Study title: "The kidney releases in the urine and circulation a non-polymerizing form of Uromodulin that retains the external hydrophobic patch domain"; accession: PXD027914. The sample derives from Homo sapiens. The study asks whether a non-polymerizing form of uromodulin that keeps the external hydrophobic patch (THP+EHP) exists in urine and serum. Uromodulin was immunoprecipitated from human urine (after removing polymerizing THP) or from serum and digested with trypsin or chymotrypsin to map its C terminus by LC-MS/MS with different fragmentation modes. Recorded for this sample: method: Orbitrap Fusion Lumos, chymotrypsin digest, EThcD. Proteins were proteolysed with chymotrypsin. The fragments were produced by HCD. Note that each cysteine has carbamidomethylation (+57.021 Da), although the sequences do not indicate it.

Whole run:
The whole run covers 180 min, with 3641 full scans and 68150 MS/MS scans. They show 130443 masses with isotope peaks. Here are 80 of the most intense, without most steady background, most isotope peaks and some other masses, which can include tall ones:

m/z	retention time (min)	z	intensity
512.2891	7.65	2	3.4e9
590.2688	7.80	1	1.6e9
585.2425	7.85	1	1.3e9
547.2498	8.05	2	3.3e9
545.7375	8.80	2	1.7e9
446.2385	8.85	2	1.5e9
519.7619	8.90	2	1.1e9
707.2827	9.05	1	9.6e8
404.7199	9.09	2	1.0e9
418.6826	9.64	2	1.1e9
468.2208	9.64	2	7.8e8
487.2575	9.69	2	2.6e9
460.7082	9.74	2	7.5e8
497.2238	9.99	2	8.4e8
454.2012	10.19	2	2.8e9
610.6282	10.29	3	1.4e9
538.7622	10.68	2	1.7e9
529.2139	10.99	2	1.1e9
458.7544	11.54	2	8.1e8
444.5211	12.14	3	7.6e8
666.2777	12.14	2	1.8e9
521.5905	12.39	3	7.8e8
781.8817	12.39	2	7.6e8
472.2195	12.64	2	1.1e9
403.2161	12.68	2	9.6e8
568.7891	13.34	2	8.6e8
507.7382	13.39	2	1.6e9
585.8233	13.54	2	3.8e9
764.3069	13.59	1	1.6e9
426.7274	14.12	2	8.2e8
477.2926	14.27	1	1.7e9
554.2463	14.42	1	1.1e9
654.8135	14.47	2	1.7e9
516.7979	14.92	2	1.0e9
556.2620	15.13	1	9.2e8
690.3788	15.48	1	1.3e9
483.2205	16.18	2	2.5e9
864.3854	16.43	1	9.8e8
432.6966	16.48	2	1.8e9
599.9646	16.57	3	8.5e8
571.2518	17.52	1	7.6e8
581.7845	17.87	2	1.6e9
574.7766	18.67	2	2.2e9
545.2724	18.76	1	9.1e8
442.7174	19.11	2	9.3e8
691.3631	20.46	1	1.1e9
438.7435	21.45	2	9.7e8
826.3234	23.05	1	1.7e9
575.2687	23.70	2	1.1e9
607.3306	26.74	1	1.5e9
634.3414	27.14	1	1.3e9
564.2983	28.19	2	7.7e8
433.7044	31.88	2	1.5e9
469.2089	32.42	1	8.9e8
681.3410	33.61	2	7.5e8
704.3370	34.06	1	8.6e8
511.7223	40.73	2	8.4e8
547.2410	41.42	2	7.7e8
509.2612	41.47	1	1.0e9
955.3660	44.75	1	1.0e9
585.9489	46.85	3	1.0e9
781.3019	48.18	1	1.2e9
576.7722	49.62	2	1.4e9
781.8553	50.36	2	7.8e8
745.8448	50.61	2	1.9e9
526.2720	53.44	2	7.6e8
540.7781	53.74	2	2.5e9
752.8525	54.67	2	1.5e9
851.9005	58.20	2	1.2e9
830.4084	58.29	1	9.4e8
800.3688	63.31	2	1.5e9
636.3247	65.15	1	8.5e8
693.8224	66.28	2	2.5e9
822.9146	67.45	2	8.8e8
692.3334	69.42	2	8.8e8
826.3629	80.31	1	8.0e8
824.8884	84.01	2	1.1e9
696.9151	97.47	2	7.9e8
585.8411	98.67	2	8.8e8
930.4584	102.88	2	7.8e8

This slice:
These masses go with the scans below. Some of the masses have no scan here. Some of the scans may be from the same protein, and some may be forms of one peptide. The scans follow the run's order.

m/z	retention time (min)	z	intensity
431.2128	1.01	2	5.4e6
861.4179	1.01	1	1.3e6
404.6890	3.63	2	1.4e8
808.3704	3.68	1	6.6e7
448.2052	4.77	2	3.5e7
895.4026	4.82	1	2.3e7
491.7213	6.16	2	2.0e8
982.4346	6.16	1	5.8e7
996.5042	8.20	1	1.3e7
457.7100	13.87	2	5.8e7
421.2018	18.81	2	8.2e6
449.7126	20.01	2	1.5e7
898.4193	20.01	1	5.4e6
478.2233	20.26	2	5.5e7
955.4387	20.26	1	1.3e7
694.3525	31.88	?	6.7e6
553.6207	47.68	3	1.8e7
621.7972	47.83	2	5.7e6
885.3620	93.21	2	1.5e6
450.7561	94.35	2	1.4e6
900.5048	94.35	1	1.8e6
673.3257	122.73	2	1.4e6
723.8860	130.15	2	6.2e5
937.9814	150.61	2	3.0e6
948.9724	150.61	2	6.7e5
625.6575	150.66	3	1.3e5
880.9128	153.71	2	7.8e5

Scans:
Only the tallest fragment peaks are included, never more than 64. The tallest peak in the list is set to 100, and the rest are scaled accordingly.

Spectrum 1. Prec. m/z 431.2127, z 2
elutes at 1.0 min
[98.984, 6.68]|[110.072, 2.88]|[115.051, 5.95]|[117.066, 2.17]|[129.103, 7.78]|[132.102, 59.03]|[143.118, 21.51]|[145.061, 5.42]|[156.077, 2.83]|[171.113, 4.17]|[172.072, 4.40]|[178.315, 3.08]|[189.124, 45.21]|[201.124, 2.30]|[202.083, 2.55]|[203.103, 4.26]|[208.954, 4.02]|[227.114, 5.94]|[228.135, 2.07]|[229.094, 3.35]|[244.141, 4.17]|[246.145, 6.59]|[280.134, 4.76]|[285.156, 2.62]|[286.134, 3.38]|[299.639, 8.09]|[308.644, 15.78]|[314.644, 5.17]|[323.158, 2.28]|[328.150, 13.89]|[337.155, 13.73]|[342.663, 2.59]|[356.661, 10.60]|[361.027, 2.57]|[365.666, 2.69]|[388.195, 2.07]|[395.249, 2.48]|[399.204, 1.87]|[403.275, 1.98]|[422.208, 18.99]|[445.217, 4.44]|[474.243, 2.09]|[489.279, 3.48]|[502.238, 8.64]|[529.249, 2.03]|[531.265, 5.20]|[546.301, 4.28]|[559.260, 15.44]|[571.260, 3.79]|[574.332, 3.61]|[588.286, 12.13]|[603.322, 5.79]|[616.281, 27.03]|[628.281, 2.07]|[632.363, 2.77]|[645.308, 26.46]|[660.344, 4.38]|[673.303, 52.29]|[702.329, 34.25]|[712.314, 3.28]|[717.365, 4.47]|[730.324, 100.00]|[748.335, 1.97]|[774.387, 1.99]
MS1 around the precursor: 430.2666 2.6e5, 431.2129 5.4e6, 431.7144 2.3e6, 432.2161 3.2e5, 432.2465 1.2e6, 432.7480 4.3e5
Matched peaks: y1 at 132.102 | y2 at 189.124 | y3 at 246.145 | y10 at 774.387 | b2 at 244.141 | b4 at 388.195 | b5 at 445.217 | b6 at 502.238 | b7 at 559.260 | b7^2 at 280.134 | b8 at 616.281 | b8^2 at 308.644 | b9 at 673.303 | b9^2 at 337.155 | b10 at 730.324 | b10^2 at 365.666 | y2-H2O at 171.113 | y3-H2O at 228.135 | y4-H2O at 285.156 | b2-NH3 at 227.114 | b8-H2O^2 at 299.639 | b9-H2O^2 at 328.150 | b10-H2O at 712.314 | b10-H2O^2 at 356.661 | a6 at 474.243 | a7 at 531.265 | a8 at 588.286 | a9 at 645.308 | a10 at 702.329 | precursor-H2O^2 at 422.208 | int. GG at 115.051 | int. SG-CO at 117.066 | int. SG at 145.061 | int. GGG at 172.072 | int. SGG at 202.083 | int. GGGG at 229.094
Plausible peptides:
* SRSGGGGGGGL 0.99
From: Keratin, type I cytoskeletal 9 (KRT9, P35527) (or a close relative), a common contaminant

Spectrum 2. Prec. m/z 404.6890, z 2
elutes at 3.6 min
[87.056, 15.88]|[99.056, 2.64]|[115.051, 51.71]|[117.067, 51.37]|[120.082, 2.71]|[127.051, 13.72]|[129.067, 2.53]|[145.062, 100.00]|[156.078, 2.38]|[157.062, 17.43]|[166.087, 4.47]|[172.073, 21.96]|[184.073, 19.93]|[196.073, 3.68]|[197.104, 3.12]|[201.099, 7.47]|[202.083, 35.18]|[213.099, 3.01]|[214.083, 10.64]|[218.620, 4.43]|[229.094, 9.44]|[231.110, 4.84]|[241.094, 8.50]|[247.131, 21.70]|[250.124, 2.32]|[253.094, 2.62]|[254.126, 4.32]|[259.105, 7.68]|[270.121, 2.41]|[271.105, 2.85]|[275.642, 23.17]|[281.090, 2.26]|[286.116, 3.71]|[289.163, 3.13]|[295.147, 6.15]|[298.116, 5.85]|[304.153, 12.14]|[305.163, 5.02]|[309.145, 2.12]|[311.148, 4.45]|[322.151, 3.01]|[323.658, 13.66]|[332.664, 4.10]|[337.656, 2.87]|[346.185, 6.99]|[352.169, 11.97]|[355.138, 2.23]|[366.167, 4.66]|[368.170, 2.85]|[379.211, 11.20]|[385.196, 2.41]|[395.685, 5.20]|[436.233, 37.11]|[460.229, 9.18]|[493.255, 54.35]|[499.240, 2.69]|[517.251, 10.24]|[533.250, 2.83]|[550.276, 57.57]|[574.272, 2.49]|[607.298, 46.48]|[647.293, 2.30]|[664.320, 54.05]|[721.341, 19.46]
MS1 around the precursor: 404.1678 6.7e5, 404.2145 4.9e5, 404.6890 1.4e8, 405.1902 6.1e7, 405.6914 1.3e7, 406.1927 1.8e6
Matched peaks: y1 at 166.087 | y3 at 379.211 | y4 at 436.233 | y5 at 493.255 | y5^2 at 247.131 | y6 at 550.276 | y6^2 at 275.642 | y7 at 607.298 | y7^2 at 304.153 | y8 at 664.320 | y8^2 at 332.664 | y9 at 721.341 | b2 at 145.062 | b3 at 202.083 | b4 at 259.105 | b9^2 at 322.151 | y2-NH3 at 305.163 | y6-NH3 at 533.250 | y8-NH3 at 647.293 | b2-H2O at 127.051 | b3-H2O at 184.073 | b4-H2O at 241.094 | b5-H2O at 298.116 | b6-H2O at 355.138 | a2 at 117.067 | a4 at 231.110 | precursor-H2O^2 at 395.685 | int. GG-CO at 87.056 | int. GG at 115.051 | int. GGG at 172.073 | int. GGGG at 229.094 | Imm-F at 120.082
Plausible peptides:
* SGGGGGGGRF 0.99
From: Keratin, type I cytoskeletal 9 (KRT9, P35527) (or a close relative), a common contaminant

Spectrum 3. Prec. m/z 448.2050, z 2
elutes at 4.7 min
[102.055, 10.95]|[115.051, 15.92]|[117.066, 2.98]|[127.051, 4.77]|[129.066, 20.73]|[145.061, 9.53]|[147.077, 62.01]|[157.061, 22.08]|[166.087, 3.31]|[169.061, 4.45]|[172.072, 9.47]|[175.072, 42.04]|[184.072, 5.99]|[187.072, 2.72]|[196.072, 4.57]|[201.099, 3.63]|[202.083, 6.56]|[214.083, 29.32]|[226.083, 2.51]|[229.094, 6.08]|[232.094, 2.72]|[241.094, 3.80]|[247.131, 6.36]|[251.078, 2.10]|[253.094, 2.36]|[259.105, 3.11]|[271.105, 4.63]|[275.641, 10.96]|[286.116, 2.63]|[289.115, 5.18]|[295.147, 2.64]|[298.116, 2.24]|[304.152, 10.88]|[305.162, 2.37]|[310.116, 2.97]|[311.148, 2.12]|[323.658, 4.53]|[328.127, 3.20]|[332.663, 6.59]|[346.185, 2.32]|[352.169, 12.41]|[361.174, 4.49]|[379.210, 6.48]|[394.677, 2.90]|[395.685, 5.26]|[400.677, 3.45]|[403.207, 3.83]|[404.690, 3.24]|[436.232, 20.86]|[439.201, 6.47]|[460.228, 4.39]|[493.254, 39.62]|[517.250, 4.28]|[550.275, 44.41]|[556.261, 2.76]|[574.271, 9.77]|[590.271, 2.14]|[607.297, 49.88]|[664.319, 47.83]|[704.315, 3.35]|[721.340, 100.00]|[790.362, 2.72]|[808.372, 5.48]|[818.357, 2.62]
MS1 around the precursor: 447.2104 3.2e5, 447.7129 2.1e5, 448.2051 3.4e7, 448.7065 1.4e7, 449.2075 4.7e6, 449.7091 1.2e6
Against scan 2, this peptide measures about 87.03 Da heavier. Shared peaks include that scan's y5^2, y6, y6^2, y7, y7^2, y8, y8^2 and y9. Moved by the same mass: scan 2's b2 to 232.094 (b3 here), b3 to 289.115 (b4 here).
Matched peaks: y1 at 166.087 | y3 at 379.210 | y4 at 436.232 | y5 at 493.254 | y5^2 at 247.131 | y6 at 550.275 | y6^2 at 275.641 | y7 at 607.297 | y7^2 at 304.152 | y8 at 664.319 | y8^2 at 332.663 | y9 at 721.340 | y9^2 at 361.174 | y10 at 808.372 | y10^2 at 404.690 | b2 at 175.072 | b3 at 232.094 | b4 at 289.115 | y2-NH3 at 305.162 | y7-NH3 at 590.271 | y9-NH3 at 704.315 | y10-H2O at 790.362 | y10-H2O^2 at 395.685 | b2-H2O at 157.061 | b3-H2O at 214.083 | b4-H2O at 271.105 | b5-H2O at 328.127 | a2 at 147.077 | precursor-H2O^2 at 439.201 | int. GG at 115.051 | int. SG-CO at 117.066 | int. SG-H2O at 127.051 | int. SG at 145.061 | int. GGG at 172.072 | int. SGG-H2O at 184.072 | int. SGG at 202.083 | int. GGGG at 229.094 | int. SGGG at 259.105
Plausible peptides:
* SSGGGGGGGRF 0.99
From: Keratin, type I cytoskeletal 9 (KRT9, P35527) (or a close relative), a common contaminant

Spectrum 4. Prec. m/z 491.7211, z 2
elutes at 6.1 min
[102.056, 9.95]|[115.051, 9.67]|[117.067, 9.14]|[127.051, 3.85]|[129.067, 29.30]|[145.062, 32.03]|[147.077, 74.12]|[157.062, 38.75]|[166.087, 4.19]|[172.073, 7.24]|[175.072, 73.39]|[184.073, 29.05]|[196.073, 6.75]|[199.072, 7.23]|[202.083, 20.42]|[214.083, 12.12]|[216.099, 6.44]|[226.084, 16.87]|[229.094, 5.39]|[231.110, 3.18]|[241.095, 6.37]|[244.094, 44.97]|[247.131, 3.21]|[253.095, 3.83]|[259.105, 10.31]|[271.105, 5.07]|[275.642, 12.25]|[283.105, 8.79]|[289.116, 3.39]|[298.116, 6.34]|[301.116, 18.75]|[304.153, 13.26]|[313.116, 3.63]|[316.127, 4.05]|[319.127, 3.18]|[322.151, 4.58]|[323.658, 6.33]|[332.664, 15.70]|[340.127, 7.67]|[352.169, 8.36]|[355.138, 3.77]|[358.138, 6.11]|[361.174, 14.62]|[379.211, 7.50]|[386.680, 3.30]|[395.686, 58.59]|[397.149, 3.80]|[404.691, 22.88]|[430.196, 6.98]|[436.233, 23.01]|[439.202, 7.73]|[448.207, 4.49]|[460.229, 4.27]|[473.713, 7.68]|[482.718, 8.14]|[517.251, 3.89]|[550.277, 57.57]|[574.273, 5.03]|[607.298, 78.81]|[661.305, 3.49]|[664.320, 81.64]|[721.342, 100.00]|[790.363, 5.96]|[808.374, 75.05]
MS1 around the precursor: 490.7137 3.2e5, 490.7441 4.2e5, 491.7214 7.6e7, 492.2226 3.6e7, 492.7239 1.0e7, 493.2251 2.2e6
Against scan 3, this peptide measures about 87.03 Da heavier. Recurring here: scan 3's y7, y7^2, y8, y8^2, y9, y9^2, y10 and y10^2. Shifted by that mass: that scan's b3 to 319.127 (b4 here).
Matched peaks: y1 at 166.087 | y3 at 379.211 | y4 at 436.233 | y6 at 550.277 | y6^2 at 275.642 | y7 at 607.298 | y7^2 at 304.153 | y8 at 664.320 | y8^2 at 332.664 | y9 at 721.342 | y9^2 at 361.174 | y10 at 808.374 | y10^2 at 404.691 | y11^2 at 448.207 | b2 at 175.072 | b4 at 319.127 | y10-H2O at 790.363 | y10-H2O^2 at 395.686 | y11-H2O^2 at 439.202 | b2-H2O at 157.062 | b3-H2O at 244.094 | b4-H2O at 301.116 | b5-H2O at 358.138 | a2 at 147.077 | precursor-H2O^2 at 482.718 | int. GG at 115.051 | int. SG-CO at 117.067 | int. SG-H2O at 127.051 | int. SG at 145.062 | int. GGG at 172.073 | int. SGG-H2O at 184.073 | int. SGG at 202.083 | int. GGGG at 229.094 | int. SGGG at 259.105 | int. SSGG at 289.116
Plausible peptides:
* SSSGGGGGGGRF 0.99
From: Keratin, type I cytoskeletal 9 (KRT9, P35527) (or a close relative), a common contaminant

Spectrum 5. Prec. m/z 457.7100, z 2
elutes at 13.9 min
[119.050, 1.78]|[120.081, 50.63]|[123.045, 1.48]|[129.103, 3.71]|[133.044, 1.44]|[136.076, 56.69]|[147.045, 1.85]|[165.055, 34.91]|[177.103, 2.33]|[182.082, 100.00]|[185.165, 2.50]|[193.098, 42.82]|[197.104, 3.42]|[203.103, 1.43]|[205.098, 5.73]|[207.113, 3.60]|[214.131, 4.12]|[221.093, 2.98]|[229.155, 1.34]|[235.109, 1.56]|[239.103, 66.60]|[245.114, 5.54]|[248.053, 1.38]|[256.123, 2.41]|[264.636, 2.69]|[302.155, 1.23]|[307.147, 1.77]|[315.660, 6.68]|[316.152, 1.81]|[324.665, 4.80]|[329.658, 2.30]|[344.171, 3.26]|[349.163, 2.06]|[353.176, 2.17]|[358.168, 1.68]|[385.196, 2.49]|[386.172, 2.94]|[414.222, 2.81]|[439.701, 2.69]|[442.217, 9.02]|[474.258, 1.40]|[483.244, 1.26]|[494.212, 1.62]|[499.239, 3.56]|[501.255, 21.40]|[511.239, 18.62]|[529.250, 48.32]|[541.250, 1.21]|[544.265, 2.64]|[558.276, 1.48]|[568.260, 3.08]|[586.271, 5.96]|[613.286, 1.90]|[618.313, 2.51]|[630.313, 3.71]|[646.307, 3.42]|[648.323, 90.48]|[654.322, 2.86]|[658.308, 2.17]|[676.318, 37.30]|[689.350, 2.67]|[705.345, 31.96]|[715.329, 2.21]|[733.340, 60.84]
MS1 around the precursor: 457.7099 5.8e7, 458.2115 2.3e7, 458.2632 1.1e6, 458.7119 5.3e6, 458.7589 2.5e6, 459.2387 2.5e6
Matched peaks: y1 at 182.082 | y2 at 239.103 | y3 at 386.172 | b2 at 214.131 | b5 at 385.196 | b6 at 442.217 | b7 at 529.250 | b8 at 676.318 | b9 at 733.340 | y2-H2O at 221.093 | b2-NH3 at 197.104 | b7-H2O at 511.239 | b7-H2O^2 at 256.123 | b8-H2O at 658.308 | b8-H2O^2 at 329.658 | b9-H2O at 715.329 | b9-H2O^2 at 358.168 | a6 at 414.222 | a7 at 501.255 | a8 at 648.323 | a9 at 705.345 | int. FG-CO at 177.103 | int. FG at 205.098 | int. SF-CO at 207.113 | int. SF at 235.109 | Imm-F at 120.081 | Imm-Y at 136.076
Plausible peptides:
* GRGGGGSFGY 0.99
From: Keratin, type I cytoskeletal 9 (KRT9, P35527) (or a close relative), a common contaminant

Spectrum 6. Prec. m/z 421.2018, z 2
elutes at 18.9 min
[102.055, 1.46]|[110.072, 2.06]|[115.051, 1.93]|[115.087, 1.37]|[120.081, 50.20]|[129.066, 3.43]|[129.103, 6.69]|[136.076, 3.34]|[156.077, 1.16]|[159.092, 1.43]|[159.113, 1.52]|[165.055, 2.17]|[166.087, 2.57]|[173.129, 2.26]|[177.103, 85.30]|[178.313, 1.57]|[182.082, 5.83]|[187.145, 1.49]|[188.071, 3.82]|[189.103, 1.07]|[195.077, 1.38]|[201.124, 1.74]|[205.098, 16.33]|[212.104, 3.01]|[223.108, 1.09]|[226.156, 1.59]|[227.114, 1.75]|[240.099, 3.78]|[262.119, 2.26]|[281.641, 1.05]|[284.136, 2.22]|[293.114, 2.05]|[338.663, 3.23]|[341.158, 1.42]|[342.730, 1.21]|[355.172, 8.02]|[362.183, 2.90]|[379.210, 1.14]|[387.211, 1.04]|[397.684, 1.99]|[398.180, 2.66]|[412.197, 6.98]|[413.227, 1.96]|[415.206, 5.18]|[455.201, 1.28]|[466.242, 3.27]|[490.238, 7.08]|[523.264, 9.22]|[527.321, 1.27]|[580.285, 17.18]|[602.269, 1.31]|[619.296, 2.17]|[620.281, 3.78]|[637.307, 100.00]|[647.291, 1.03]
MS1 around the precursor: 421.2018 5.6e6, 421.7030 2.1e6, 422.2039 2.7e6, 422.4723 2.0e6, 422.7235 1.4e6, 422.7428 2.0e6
Matched peaks: y1 at 166.087 | y2 at 223.108 | y3 at 379.210 | y4 at 466.242 | y5 at 523.264 | y6 at 580.285 | y7 at 637.307 | b2 at 205.098 | b3 at 262.119 | b7 at 619.296 | b8^2 at 338.663 | y3-NH3 at 362.183 | y6-H2O^2 at 281.641 | y7-NH3 at 620.281 | b7-NH3 at 602.269 | a2 at 177.103 | precursor-H2O^2 at 412.197 | int. GG at 115.051 | Imm-F at 120.081
Plausible peptides:
* GFGGGSRGF 0.85
* GFGGGSFRG 0.15
The evidence is split between these peptides.
From: Keratin, type I cytoskeletal 9 (KRT9, P35527) (or a close relative), a common contaminant

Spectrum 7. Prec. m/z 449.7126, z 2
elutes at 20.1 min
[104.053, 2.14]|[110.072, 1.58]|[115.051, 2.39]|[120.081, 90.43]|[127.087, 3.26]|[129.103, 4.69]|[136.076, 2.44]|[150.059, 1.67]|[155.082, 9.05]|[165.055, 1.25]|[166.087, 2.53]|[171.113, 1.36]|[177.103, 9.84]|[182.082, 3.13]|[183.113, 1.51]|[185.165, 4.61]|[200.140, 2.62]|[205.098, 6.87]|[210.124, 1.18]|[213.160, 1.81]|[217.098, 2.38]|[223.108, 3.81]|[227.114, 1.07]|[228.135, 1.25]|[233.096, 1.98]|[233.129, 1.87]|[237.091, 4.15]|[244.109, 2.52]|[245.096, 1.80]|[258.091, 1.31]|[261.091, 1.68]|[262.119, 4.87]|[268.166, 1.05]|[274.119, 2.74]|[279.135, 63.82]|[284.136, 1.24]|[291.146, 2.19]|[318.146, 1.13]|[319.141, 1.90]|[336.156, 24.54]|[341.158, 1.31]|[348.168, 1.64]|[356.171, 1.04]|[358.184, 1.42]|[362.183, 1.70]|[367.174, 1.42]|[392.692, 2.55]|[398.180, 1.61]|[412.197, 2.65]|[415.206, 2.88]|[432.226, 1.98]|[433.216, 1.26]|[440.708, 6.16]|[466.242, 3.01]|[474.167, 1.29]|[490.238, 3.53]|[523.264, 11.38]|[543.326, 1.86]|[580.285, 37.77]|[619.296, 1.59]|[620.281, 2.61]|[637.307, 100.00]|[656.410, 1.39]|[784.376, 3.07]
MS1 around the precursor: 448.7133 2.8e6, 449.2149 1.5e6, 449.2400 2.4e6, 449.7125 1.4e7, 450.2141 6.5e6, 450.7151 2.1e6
Against scan 6, the neutral mass is about 57.02 Da heavier. The peaks in common include that scan's y1, y2, y4, y5, y6 and y7. Moved by the same mass, divided by the ion's charge: scan 6's b2 to 262.119 (b3 here), b3 to 319.141 (b4 here), b8^2 to 367.174 (b9^2 here).
Matched peaks: y1 at 166.087 | y2 at 223.108 | y4 at 466.242 | y5 at 523.264 | y6 at 580.285 | y7 at 637.307 | y8 at 784.376 | y8^2 at 392.692 | b2 at 115.051 | b3 at 262.119 | b4 at 319.141 | b9^2 at 367.174 | y2-H2O at 205.098 | y3-NH3 at 362.183 | y7-H2O at 619.296 | y7-NH3 at 620.281 | y9-H2O^2 at 412.197 | b3-H2O at 244.109 | a4 at 291.146 | precursor-H2O^2 at 440.708 | int. GGSR at 358.184 | Imm-F at 120.081
Plausible peptides:
* GGFGGGSRGF 0.85
* GGFGGGSFRG 0.15
The evidence is split between these peptides.
From: Keratin, type I cytoskeletal 9 (KRT9, P35527) (or a close relative), a common contaminant

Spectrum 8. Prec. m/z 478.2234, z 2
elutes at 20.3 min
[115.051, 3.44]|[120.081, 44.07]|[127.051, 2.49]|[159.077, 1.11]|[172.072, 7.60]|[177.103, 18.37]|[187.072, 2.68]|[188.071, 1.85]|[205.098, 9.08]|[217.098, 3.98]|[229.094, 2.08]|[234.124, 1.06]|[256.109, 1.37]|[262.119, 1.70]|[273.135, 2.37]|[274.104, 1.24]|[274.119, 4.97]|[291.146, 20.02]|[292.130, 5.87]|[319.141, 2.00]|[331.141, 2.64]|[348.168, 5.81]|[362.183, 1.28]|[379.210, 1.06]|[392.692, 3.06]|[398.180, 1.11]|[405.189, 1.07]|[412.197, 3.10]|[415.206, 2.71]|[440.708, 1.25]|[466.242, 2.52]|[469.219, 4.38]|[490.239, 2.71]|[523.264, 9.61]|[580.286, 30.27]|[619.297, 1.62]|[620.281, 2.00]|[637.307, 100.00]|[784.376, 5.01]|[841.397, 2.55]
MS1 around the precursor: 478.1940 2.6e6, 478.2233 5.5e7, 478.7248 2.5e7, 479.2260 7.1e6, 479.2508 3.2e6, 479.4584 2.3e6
Relative to scan 7, this peptide measures about 57.02 Da heavier. Recurring here: scan 7's b2, y4, y5, y6, y7, y8 and y8^2. Shifted by that mass: that scan's b3 to 319.141 (b4 here).
Matched peaks: y3 at 379.210 | y4 at 466.242 | y5 at 523.264 | y6 at 580.286 | y7 at 637.307 | y8 at 784.376 | y8^2 at 392.692 | y9 at 841.397 | b2 at 115.051 | b3 at 172.072 | b4 at 319.141 | y2-H2O at 205.098 | y3-NH3 at 362.183 | y7-H2O at 619.297 | y7-NH3 at 620.281 | y9-H2O^2 at 412.197 | y10-H2O^2 at 440.708 | a4 at 291.146 | precursor-H2O^2 at 469.219 | int. GGF at 262.119 | Imm-F at 120.081
Plausible peptides:
* GGGFGGGSRGF 0.99
From: Keratin, type I cytoskeletal 9 (KRT9, P35527) (or a close relative), a common contaminant

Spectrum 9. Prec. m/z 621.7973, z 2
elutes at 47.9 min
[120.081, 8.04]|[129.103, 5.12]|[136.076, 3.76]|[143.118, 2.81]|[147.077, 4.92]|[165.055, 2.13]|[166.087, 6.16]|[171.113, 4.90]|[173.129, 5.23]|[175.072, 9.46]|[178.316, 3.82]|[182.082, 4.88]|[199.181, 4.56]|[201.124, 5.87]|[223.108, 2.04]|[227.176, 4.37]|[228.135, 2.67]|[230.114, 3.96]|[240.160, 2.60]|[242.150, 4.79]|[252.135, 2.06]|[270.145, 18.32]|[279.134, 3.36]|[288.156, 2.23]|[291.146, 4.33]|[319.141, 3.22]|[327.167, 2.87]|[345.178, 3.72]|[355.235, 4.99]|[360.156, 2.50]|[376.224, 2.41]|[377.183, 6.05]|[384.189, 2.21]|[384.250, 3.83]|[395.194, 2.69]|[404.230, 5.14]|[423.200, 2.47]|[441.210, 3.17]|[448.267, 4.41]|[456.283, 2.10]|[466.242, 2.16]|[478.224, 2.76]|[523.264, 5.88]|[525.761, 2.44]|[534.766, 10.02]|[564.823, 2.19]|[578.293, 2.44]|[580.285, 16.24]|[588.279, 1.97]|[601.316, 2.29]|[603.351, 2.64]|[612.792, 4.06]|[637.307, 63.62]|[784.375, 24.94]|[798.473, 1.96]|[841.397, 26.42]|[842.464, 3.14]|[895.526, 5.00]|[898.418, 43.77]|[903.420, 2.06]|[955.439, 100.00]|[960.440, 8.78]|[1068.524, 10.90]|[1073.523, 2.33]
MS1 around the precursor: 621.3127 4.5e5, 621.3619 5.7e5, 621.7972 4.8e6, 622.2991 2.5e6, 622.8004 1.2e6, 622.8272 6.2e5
Compared with scan 8, this peptide measures about 287.15 Da heavier. Shared peaks include scan 8's y4, y5, y6, y7, y8 and y9.
Matched peaks: y1 at 166.087 | y2 at 223.108 | y4 at 466.242 | y5 at 523.264 | y6 at 580.285 | y7 at 637.307 | y8 at 784.375 | y9 at 841.397 | y10 at 898.418 | y11 at 955.439 | y11^2 at 478.224 | y12 at 1068.524 | y12^2 at 534.766 | b2 at 175.072 | b3 at 288.156 | b4 at 345.178 | y12-H2O^2 at 525.761 | b3-H2O at 270.145 | b4-H2O at 327.167 | b5-H2O at 384.189 | b6-H2O at 441.210 | b7-H2O at 588.279 | a2 at 147.077 | precursor-H2O^2 at 612.792 | int. LG-CO at 143.118 | int. LG at 171.113 | int. SL-CO at 173.129 | int. SL at 201.124 | int. LGG at 228.135 | int. GGGF at 319.141 | Imm-F at 120.081
Plausible peptides:
* SSLGGGFGGGSRGF 0.99
From: Keratin, type I cytoskeletal 9 (KRT9, P35527) (or a close relative), a common contaminant

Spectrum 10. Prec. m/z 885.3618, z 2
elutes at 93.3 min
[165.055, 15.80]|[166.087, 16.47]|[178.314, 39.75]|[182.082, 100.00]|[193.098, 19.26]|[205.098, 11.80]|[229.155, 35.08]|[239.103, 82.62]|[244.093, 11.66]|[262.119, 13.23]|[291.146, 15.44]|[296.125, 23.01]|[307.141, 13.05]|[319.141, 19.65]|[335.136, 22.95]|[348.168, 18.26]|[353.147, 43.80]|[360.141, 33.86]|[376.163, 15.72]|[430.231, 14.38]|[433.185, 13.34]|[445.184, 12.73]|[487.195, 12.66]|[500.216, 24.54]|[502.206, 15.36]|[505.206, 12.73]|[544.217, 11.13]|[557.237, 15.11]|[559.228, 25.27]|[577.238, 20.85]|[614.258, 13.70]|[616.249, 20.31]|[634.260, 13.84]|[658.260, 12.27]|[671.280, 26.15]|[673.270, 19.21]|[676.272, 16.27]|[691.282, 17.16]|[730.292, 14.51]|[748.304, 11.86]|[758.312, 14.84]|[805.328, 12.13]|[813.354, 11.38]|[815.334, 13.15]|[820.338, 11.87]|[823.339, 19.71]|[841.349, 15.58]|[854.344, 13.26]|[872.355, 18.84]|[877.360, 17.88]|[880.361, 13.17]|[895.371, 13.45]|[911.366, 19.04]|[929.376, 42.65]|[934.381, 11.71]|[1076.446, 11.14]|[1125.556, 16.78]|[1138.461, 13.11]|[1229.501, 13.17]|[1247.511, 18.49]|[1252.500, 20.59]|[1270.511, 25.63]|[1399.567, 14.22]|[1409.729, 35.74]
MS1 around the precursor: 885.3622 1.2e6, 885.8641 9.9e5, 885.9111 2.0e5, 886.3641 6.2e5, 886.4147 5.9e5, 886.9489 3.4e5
Matched peaks: y1 at 182.082 | y2 at 239.103 | y3 at 296.125 | y4 at 353.147 | y5 at 500.216 | y6 at 557.237 | y7 at 614.258 | y8 at 671.280 | y9 at 758.312 | y10 at 815.334 | y11 at 872.355 | y12 at 929.376 | y13 at 1076.446 | y16 at 1247.511 | b10 at 841.349 | b17 at 1270.511 | y4-H2O at 335.136 | y11-H2O at 854.344 | y12-H2O at 911.366 | y16-H2O at 1229.501 | b3-H2O at 244.093 | b6-H2O at 505.206 | b9-H2O at 676.272 | b10-H2O at 823.339 | b11-H2O at 880.361 | b15-H2O at 1138.461 | b17-H2O at 1252.500 | b18-H2O at 1399.567 | a10 at 813.354 | int. GF at 205.098 | int. GGF at 262.119 | int. GGFG at 319.141
Plausible peptides:
* SSSGGFGGGFGGGSGGGFGGGY 0.99
From: Keratin, type I cytoskeletal 9 (KRT9, P35527) (or a close relative), a common contaminant

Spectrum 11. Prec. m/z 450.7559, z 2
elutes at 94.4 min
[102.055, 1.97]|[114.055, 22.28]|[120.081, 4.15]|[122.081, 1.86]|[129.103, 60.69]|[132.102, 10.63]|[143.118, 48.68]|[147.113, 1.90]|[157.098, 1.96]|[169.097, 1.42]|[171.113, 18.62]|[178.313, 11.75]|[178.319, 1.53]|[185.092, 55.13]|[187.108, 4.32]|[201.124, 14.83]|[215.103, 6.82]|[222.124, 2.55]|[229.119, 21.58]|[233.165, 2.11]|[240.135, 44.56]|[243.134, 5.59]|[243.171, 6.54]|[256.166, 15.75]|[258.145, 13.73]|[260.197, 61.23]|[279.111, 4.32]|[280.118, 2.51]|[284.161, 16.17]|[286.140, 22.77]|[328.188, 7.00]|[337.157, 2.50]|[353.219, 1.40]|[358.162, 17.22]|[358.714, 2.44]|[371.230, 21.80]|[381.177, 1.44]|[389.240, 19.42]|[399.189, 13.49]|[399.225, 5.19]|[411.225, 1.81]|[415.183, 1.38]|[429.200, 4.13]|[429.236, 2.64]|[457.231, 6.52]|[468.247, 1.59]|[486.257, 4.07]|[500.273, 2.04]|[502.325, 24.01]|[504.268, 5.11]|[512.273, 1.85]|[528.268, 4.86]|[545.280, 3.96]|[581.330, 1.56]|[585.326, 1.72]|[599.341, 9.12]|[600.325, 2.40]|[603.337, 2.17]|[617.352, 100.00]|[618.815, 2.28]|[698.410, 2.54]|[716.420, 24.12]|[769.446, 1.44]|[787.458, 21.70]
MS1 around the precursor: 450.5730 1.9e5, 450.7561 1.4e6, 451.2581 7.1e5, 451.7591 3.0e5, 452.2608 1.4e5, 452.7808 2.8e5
Matched peaks: y1 at 132.102 | y2 at 260.197 | y3 at 389.240 | y4 at 502.325 | y5 at 617.352 | y6 at 716.420 | y6^2 at 358.714 | y7 at 787.458 | b1 at 114.055 | b2 at 185.092 | b3 at 284.161 | b4 at 399.189 | b5 at 512.273 | y2-NH3 at 243.171 | y3-H2O at 371.230 | y5-H2O at 599.341 | y5-NH3 at 600.325 | y6-H2O at 698.410 | y7-H2O at 769.446 | b4-H2O at 381.177 | a2 at 157.098 | a3 at 256.166 | int. AV-CO at 143.118 | int. AV at 171.113 | int. VD-CO at 187.108 | int. DL-CO at 201.124 | int. VD at 215.103 | int. DL at 229.119 | int. EK-H2O at 240.135 | int. LE at 243.134 | int. EK at 258.145 | int. AVD at 286.140 | int. VDL at 328.188 | int. DLE at 358.162 | int. AVDL at 399.225 | int. VDLE at 457.231 | int. DLEK at 486.257 | Imm-E at 102.055
Plausible peptides:
* (+42.01)-AAVDLEKL 0.99
From: ATP-dependent 6-phosphofructokinase, liver type (PFKL, P17858)

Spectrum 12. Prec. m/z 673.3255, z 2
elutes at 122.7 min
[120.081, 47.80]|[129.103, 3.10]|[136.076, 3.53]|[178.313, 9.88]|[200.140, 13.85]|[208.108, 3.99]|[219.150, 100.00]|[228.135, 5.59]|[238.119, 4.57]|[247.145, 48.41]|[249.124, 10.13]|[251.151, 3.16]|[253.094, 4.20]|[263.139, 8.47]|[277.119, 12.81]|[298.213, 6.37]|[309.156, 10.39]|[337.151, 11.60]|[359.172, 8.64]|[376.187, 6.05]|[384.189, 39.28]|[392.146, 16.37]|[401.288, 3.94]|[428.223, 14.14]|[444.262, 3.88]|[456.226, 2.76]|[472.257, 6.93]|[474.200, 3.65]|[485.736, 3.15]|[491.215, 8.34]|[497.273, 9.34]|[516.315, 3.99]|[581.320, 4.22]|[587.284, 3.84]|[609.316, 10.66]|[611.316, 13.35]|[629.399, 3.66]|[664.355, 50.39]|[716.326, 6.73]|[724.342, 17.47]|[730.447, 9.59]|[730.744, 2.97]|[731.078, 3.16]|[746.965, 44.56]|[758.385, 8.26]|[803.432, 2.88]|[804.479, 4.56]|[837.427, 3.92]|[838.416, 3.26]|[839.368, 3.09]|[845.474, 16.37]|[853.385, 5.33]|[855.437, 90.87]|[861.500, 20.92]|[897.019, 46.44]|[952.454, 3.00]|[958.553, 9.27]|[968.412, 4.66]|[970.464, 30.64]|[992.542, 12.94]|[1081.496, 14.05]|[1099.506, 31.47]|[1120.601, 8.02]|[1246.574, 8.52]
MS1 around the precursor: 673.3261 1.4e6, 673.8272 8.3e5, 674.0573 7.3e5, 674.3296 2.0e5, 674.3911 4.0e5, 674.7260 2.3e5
Matched peaks: y3 at 384.189 | y4 at 497.273 | y5 at 611.316 | y6 at 758.385 | y7 at 855.437 | y7^2 at 428.223 | y8 at 970.464 | y8^2 at 485.736 | y10 at 1246.574 | b2 at 247.145 | b3 at 376.187 | b4 at 491.215 | y7-H2O at 837.427 | y7-NH3 at 838.416 | y8-H2O at 952.454 | a2 at 219.150 | int. NI-CO at 200.140 | int. NI at 228.135 | int. FE-CO at 249.124 | int. IH at 251.151 | int. HD at 253.094 | int. FE at 277.119 | int. PFN at 359.172 | int. FED at 392.146 | int. PFNI at 472.257 | int. DPFN at 474.200 | int. PFNIH at 609.316 | int. PFNIHD at 724.342 | Imm-F at 120.081
Plausible peptides:
* VFEDPFNIHDL 0.99
From: ATP-dependent 6-phosphofructokinase, liver type (PFKL, P17858)

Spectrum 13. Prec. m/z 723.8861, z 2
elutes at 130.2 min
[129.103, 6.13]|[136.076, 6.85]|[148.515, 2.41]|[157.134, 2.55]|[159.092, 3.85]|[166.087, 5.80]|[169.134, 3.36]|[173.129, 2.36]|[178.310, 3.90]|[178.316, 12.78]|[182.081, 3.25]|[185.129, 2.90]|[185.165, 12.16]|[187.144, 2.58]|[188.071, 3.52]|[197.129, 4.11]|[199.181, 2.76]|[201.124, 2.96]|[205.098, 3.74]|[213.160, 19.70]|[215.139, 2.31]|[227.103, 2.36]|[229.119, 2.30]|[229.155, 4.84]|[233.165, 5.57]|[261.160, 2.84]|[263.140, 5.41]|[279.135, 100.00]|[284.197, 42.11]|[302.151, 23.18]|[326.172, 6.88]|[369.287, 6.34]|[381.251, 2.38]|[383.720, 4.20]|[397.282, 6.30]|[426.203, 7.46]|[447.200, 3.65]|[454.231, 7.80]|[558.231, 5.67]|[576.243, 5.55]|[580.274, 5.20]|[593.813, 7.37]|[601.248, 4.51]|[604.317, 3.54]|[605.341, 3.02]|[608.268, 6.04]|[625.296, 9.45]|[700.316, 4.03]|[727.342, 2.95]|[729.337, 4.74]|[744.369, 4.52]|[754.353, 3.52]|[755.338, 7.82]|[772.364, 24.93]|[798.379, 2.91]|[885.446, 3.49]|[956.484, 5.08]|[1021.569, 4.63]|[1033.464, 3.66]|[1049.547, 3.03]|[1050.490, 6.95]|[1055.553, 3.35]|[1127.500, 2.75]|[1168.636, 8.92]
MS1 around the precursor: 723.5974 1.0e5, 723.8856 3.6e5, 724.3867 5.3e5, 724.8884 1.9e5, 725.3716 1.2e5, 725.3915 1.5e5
Matched peaks: y1 at 182.081 | y2 at 279.135 | y3 at 426.203 | y9 at 1050.490 | b2 at 213.160 | b3 at 284.197 | b4 at 397.282 | b10 at 1021.569 | b11 at 1168.636 | y9-NH3 at 1033.464 | a2 at 185.165 | a4 at 369.287 | int. IA-CO at 157.134 | int. PV-CO at 169.134 | int. IA at 185.129 | int. PV at 197.129 | int. VE-CO at 201.124 | int. VE at 229.119 | int. PVE at 326.172 | int. ALPV at 381.251 | int. QGNF at 447.200 | int. PVEQ at 454.231 | int. PVEQGN at 625.296 | Imm-Y at 136.076
Plausible peptides:
* VIALPVEQGNFPY 0.99
From: Protein CutA (CUTA, O60888)

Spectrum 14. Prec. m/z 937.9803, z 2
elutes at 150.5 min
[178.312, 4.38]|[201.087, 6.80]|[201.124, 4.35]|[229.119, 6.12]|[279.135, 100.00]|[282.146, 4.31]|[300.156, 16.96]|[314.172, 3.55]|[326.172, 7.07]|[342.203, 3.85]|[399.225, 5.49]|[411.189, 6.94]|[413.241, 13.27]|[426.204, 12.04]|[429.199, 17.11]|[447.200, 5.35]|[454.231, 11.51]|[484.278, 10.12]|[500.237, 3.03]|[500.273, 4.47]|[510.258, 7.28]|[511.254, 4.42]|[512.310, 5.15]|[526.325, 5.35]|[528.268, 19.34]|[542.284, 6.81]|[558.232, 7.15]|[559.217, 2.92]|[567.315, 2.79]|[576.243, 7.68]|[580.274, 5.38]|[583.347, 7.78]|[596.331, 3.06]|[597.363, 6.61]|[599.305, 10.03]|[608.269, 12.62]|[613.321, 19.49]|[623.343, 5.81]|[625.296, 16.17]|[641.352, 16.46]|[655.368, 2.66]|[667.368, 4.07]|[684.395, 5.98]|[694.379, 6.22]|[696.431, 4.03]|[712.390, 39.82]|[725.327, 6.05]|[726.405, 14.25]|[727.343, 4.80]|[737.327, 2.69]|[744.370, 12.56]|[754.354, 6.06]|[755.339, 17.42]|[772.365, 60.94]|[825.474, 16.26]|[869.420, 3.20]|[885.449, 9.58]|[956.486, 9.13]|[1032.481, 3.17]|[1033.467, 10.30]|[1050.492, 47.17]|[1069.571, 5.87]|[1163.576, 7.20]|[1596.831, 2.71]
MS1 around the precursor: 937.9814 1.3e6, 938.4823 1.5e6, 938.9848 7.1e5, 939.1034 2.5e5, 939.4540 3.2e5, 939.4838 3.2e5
Against scan 13, the neutral mass is about 428.19 Da heavier. Shared peaks include that scan's y2, y3 and y9. Moved by the same mass: scan 13's b2 to 641.352 (b6 here), b3 to 712.390 (b7 here), b4 to 825.474 (b8 here), b11 to 1596.831 (b15 here).
Matched peaks: y2 at 279.135 | y3 at 426.204 | y6 at 725.327 | y9 at 1050.492 | y10 at 1163.576 | b2 at 229.119 | b3 at 300.156 | b4 at 429.199 | b5 at 528.268 | b6 at 641.352 | b7 at 712.390 | b8 at 825.474 | b15 at 1596.831 | y9-H2O at 1032.481 | y9-NH3 at 1033.467 | b3-H2O at 282.146 | b4-H2O at 411.189 | b5-H2O at 510.258 | b6-H2O at 623.343 | b7-H2O at 694.379 | a2 at 201.124 | a5 at 500.273 | a7 at 684.395 | int. AE at 201.087 | int. PVE at 326.172 | int. EVI at 342.203 | int. VAEV at 399.225 | int. AEVI at 413.241 | int. QGNF at 447.200 | int. PVEQ at 454.231 | int. PVEQG at 511.254 | int. PVEQGN at 625.296
Plausible peptides:
* EVAEVIALPVEQGNFPY 0.99
From: Protein CutA (CUTA, O60888)

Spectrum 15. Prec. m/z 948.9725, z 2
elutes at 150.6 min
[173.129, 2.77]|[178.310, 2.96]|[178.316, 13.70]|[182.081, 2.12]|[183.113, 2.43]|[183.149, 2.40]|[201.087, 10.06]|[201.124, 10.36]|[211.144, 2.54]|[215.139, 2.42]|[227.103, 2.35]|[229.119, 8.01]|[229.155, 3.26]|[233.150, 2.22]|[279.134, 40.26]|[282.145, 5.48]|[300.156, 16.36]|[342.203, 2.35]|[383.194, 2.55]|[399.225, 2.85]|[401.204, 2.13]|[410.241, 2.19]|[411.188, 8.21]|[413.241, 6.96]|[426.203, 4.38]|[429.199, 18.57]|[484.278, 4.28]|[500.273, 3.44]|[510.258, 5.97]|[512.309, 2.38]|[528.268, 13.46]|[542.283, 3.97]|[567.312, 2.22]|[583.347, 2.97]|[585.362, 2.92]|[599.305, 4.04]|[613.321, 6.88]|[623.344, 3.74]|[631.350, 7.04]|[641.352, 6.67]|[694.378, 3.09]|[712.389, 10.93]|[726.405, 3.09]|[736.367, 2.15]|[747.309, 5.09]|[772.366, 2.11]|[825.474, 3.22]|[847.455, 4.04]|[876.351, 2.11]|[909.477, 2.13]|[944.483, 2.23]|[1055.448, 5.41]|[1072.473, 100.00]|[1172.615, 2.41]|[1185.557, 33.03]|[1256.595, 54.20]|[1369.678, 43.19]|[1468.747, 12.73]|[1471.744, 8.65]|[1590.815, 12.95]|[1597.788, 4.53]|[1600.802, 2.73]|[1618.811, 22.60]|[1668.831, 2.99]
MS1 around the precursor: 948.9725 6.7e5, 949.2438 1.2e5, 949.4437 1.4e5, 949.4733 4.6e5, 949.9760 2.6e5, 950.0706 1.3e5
Relative to scan 14, the neutral mass is about 21.98 Da heavier. The peaks in common include that scan's b3, b4, b5, b6, b7, b8, y2 and y3. Moved by the same mass: scan 14's b15 to 1618.811, y9 to 1072.473, y10 to 1185.557.
Matched peaks: y1 at 182.081 | y2 at 279.134 | y3 at 426.203 | y7 at 876.351 | y9 at 1072.473 | y10 at 1185.557 | y11 at 1256.595 | y12 at 1369.678 | y13 at 1468.747 | y14 at 1597.788 | y15 at 1668.831 | b2 at 229.119 | b3 at 300.156 | b4 at 429.199 | b5 at 528.268 | b6 at 641.352 | b7 at 712.389 | b8 at 825.474 | b11 at 1172.615 | b14 at 1471.744 | b15 at 1618.811 | y9-NH3 at 1055.448 | b3-H2O at 282.145 | b4-H2O at 411.188 | b5-H2O at 510.258 | b6-H2O at 623.344 | b7-H2O at 694.378 | b15-H2O at 1600.802 | a2 at 201.124 | a4 at 401.204 | a5 at 500.273 | a15 at 1590.815 | int. LP-CO at 183.149 | int. AE at 201.087 | int. LP at 211.144 | int. EVI at 342.203 | int. VAEV at 399.225 | int. AEVI at 413.241
Plausible peptides:
* EVAEVIALPVEQGNFPY with a sodium ion in place of a proton (+21.982 Da) (unlocalised) 0.90
From: Protein CutA (CUTA, O60888)

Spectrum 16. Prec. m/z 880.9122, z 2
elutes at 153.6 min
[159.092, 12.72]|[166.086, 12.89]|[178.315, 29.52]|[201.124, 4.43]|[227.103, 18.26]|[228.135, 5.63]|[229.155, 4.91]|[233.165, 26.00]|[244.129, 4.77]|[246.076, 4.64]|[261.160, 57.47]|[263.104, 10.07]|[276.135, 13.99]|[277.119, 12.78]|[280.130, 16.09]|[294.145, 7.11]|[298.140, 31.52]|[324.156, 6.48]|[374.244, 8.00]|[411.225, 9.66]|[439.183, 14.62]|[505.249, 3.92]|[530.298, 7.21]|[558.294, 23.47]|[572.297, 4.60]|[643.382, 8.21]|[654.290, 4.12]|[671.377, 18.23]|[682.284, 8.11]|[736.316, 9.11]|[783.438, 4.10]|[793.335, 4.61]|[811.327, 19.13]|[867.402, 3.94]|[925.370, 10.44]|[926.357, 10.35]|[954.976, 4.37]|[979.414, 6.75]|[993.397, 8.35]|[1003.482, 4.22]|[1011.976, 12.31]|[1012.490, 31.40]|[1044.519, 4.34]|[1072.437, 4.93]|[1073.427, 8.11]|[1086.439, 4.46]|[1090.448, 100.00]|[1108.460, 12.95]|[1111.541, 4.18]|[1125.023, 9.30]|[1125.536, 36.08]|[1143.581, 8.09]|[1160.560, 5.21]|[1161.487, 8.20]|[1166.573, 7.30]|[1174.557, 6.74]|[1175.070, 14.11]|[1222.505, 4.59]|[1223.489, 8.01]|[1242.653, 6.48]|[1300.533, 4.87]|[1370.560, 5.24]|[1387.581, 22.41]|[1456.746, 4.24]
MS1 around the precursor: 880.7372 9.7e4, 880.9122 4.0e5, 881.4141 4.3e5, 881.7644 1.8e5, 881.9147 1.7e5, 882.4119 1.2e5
Matched peaks: y1 at 166.086 | y2 at 280.130 | y8 at 993.397 | y9 at 1090.448 | y10 at 1161.487 | y12 at 1387.581 | b2 at 261.160 | b3 at 374.244 | b6 at 671.377 | b11 at 1166.573 | y2-NH3 at 263.104 | y9-H2O at 1072.437 | y9-NH3 at 1073.427 | y12-NH3 at 1370.560 | a2 at 233.165 | a6 at 643.382 | int. PE at 227.103 | int. PEA at 298.140 | int. PPE at 324.156 | int. IPEA at 411.225 | int. PPED at 439.183 | int. PPEDGW at 682.284 | Imm-W at 159.092
Plausible peptides:
* LFIPEAPPEDGWENF 0.99
From: ATP-dependent 6-phosphofructokinase, liver type (PFKL, P17858)

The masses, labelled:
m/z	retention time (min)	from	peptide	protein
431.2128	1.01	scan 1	SRSGGGGGGGL	KRT9 (or a close relative), a contaminant
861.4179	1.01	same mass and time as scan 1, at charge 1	SRSGGGGGGGL	KRT9 (or a close relative), a contaminant
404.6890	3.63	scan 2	SGGGGGGGRF	KRT9 (or a close relative), a contaminant
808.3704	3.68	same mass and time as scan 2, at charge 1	SGGGGGGGRF	KRT9 (or a close relative), a contaminant
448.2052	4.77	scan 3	SSGGGGGGGRF	KRT9 (or a close relative), a contaminant
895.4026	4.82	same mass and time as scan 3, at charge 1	SSGGGGGGGRF	KRT9 (or a close relative), a contaminant
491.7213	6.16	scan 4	SSSGGGGGGGRF	KRT9 (or a close relative), a contaminant
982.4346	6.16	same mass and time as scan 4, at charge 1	SSSGGGGGGGRF	KRT9 (or a close relative), a contaminant
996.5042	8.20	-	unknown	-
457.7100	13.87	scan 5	GRGGGGSFGY	KRT9 (or a close relative), a contaminant
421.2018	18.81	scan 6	GFGGGSRGF	KRT9 (or a close relative), a contaminant
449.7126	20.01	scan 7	GGFGGGSRGF	KRT9 (or a close relative), a contaminant
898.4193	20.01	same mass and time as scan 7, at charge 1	GGFGGGSRGF	KRT9 (or a close relative), a contaminant
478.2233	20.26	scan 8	GGGFGGGSRGF	KRT9 (or a close relative), a contaminant
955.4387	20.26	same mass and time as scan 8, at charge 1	GGGFGGGSRGF	KRT9 (or a close relative), a contaminant
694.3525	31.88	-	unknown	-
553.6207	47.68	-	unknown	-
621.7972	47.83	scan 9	SSLGGGFGGGSRGF	KRT9 (or a close relative), a contaminant
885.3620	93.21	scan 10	SSSGGFGGGFGGGSGGGFGGGY	KRT9 (or a close relative), a contaminant
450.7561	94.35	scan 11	(+42.01)-AAVDLEKL	PFKL
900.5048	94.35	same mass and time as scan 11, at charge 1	(+42.01)-AAVDLEKL	PFKL
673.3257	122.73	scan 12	VFEDPFNIHDL	PFKL
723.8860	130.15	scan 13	VIALPVEQGNFPY	CUTA
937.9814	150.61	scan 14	EVAEVIALPVEQGNFPY	CUTA
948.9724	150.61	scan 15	EVAEVIALPVEQGNFPY, carrying a sodium ion in place of a proton (+21.982 Da) at an undetermined site	CUTA
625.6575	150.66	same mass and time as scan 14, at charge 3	EVAEVIALPVEQGNFPY	CUTA
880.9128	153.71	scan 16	LFIPEAPPEDGWENF	PFKL

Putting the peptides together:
- Scans 1, 2, 3, 4, 5, 6, 7, 8, 9 and 10: 10 peptides of Keratin, type I cytoskeletal 9 (KRT9, P35527), a common contaminant. These scans cover residues 12-22, 36-47, 62-71, 84-97 and 106-127 of its 623 residues.
- Scans 11, 12 and 16: 3 peptides of ATP-dependent 6-phosphofructokinase, liver type (PFKL, P17858). These scans cover residues 2-9, 228-242 and 594-604 of its 780 residues.
- Scans 13, 14 and 15: 2 peptides of Protein CutA (CUTA, O60888). These scans cover residues 144-160 of its 179 residues.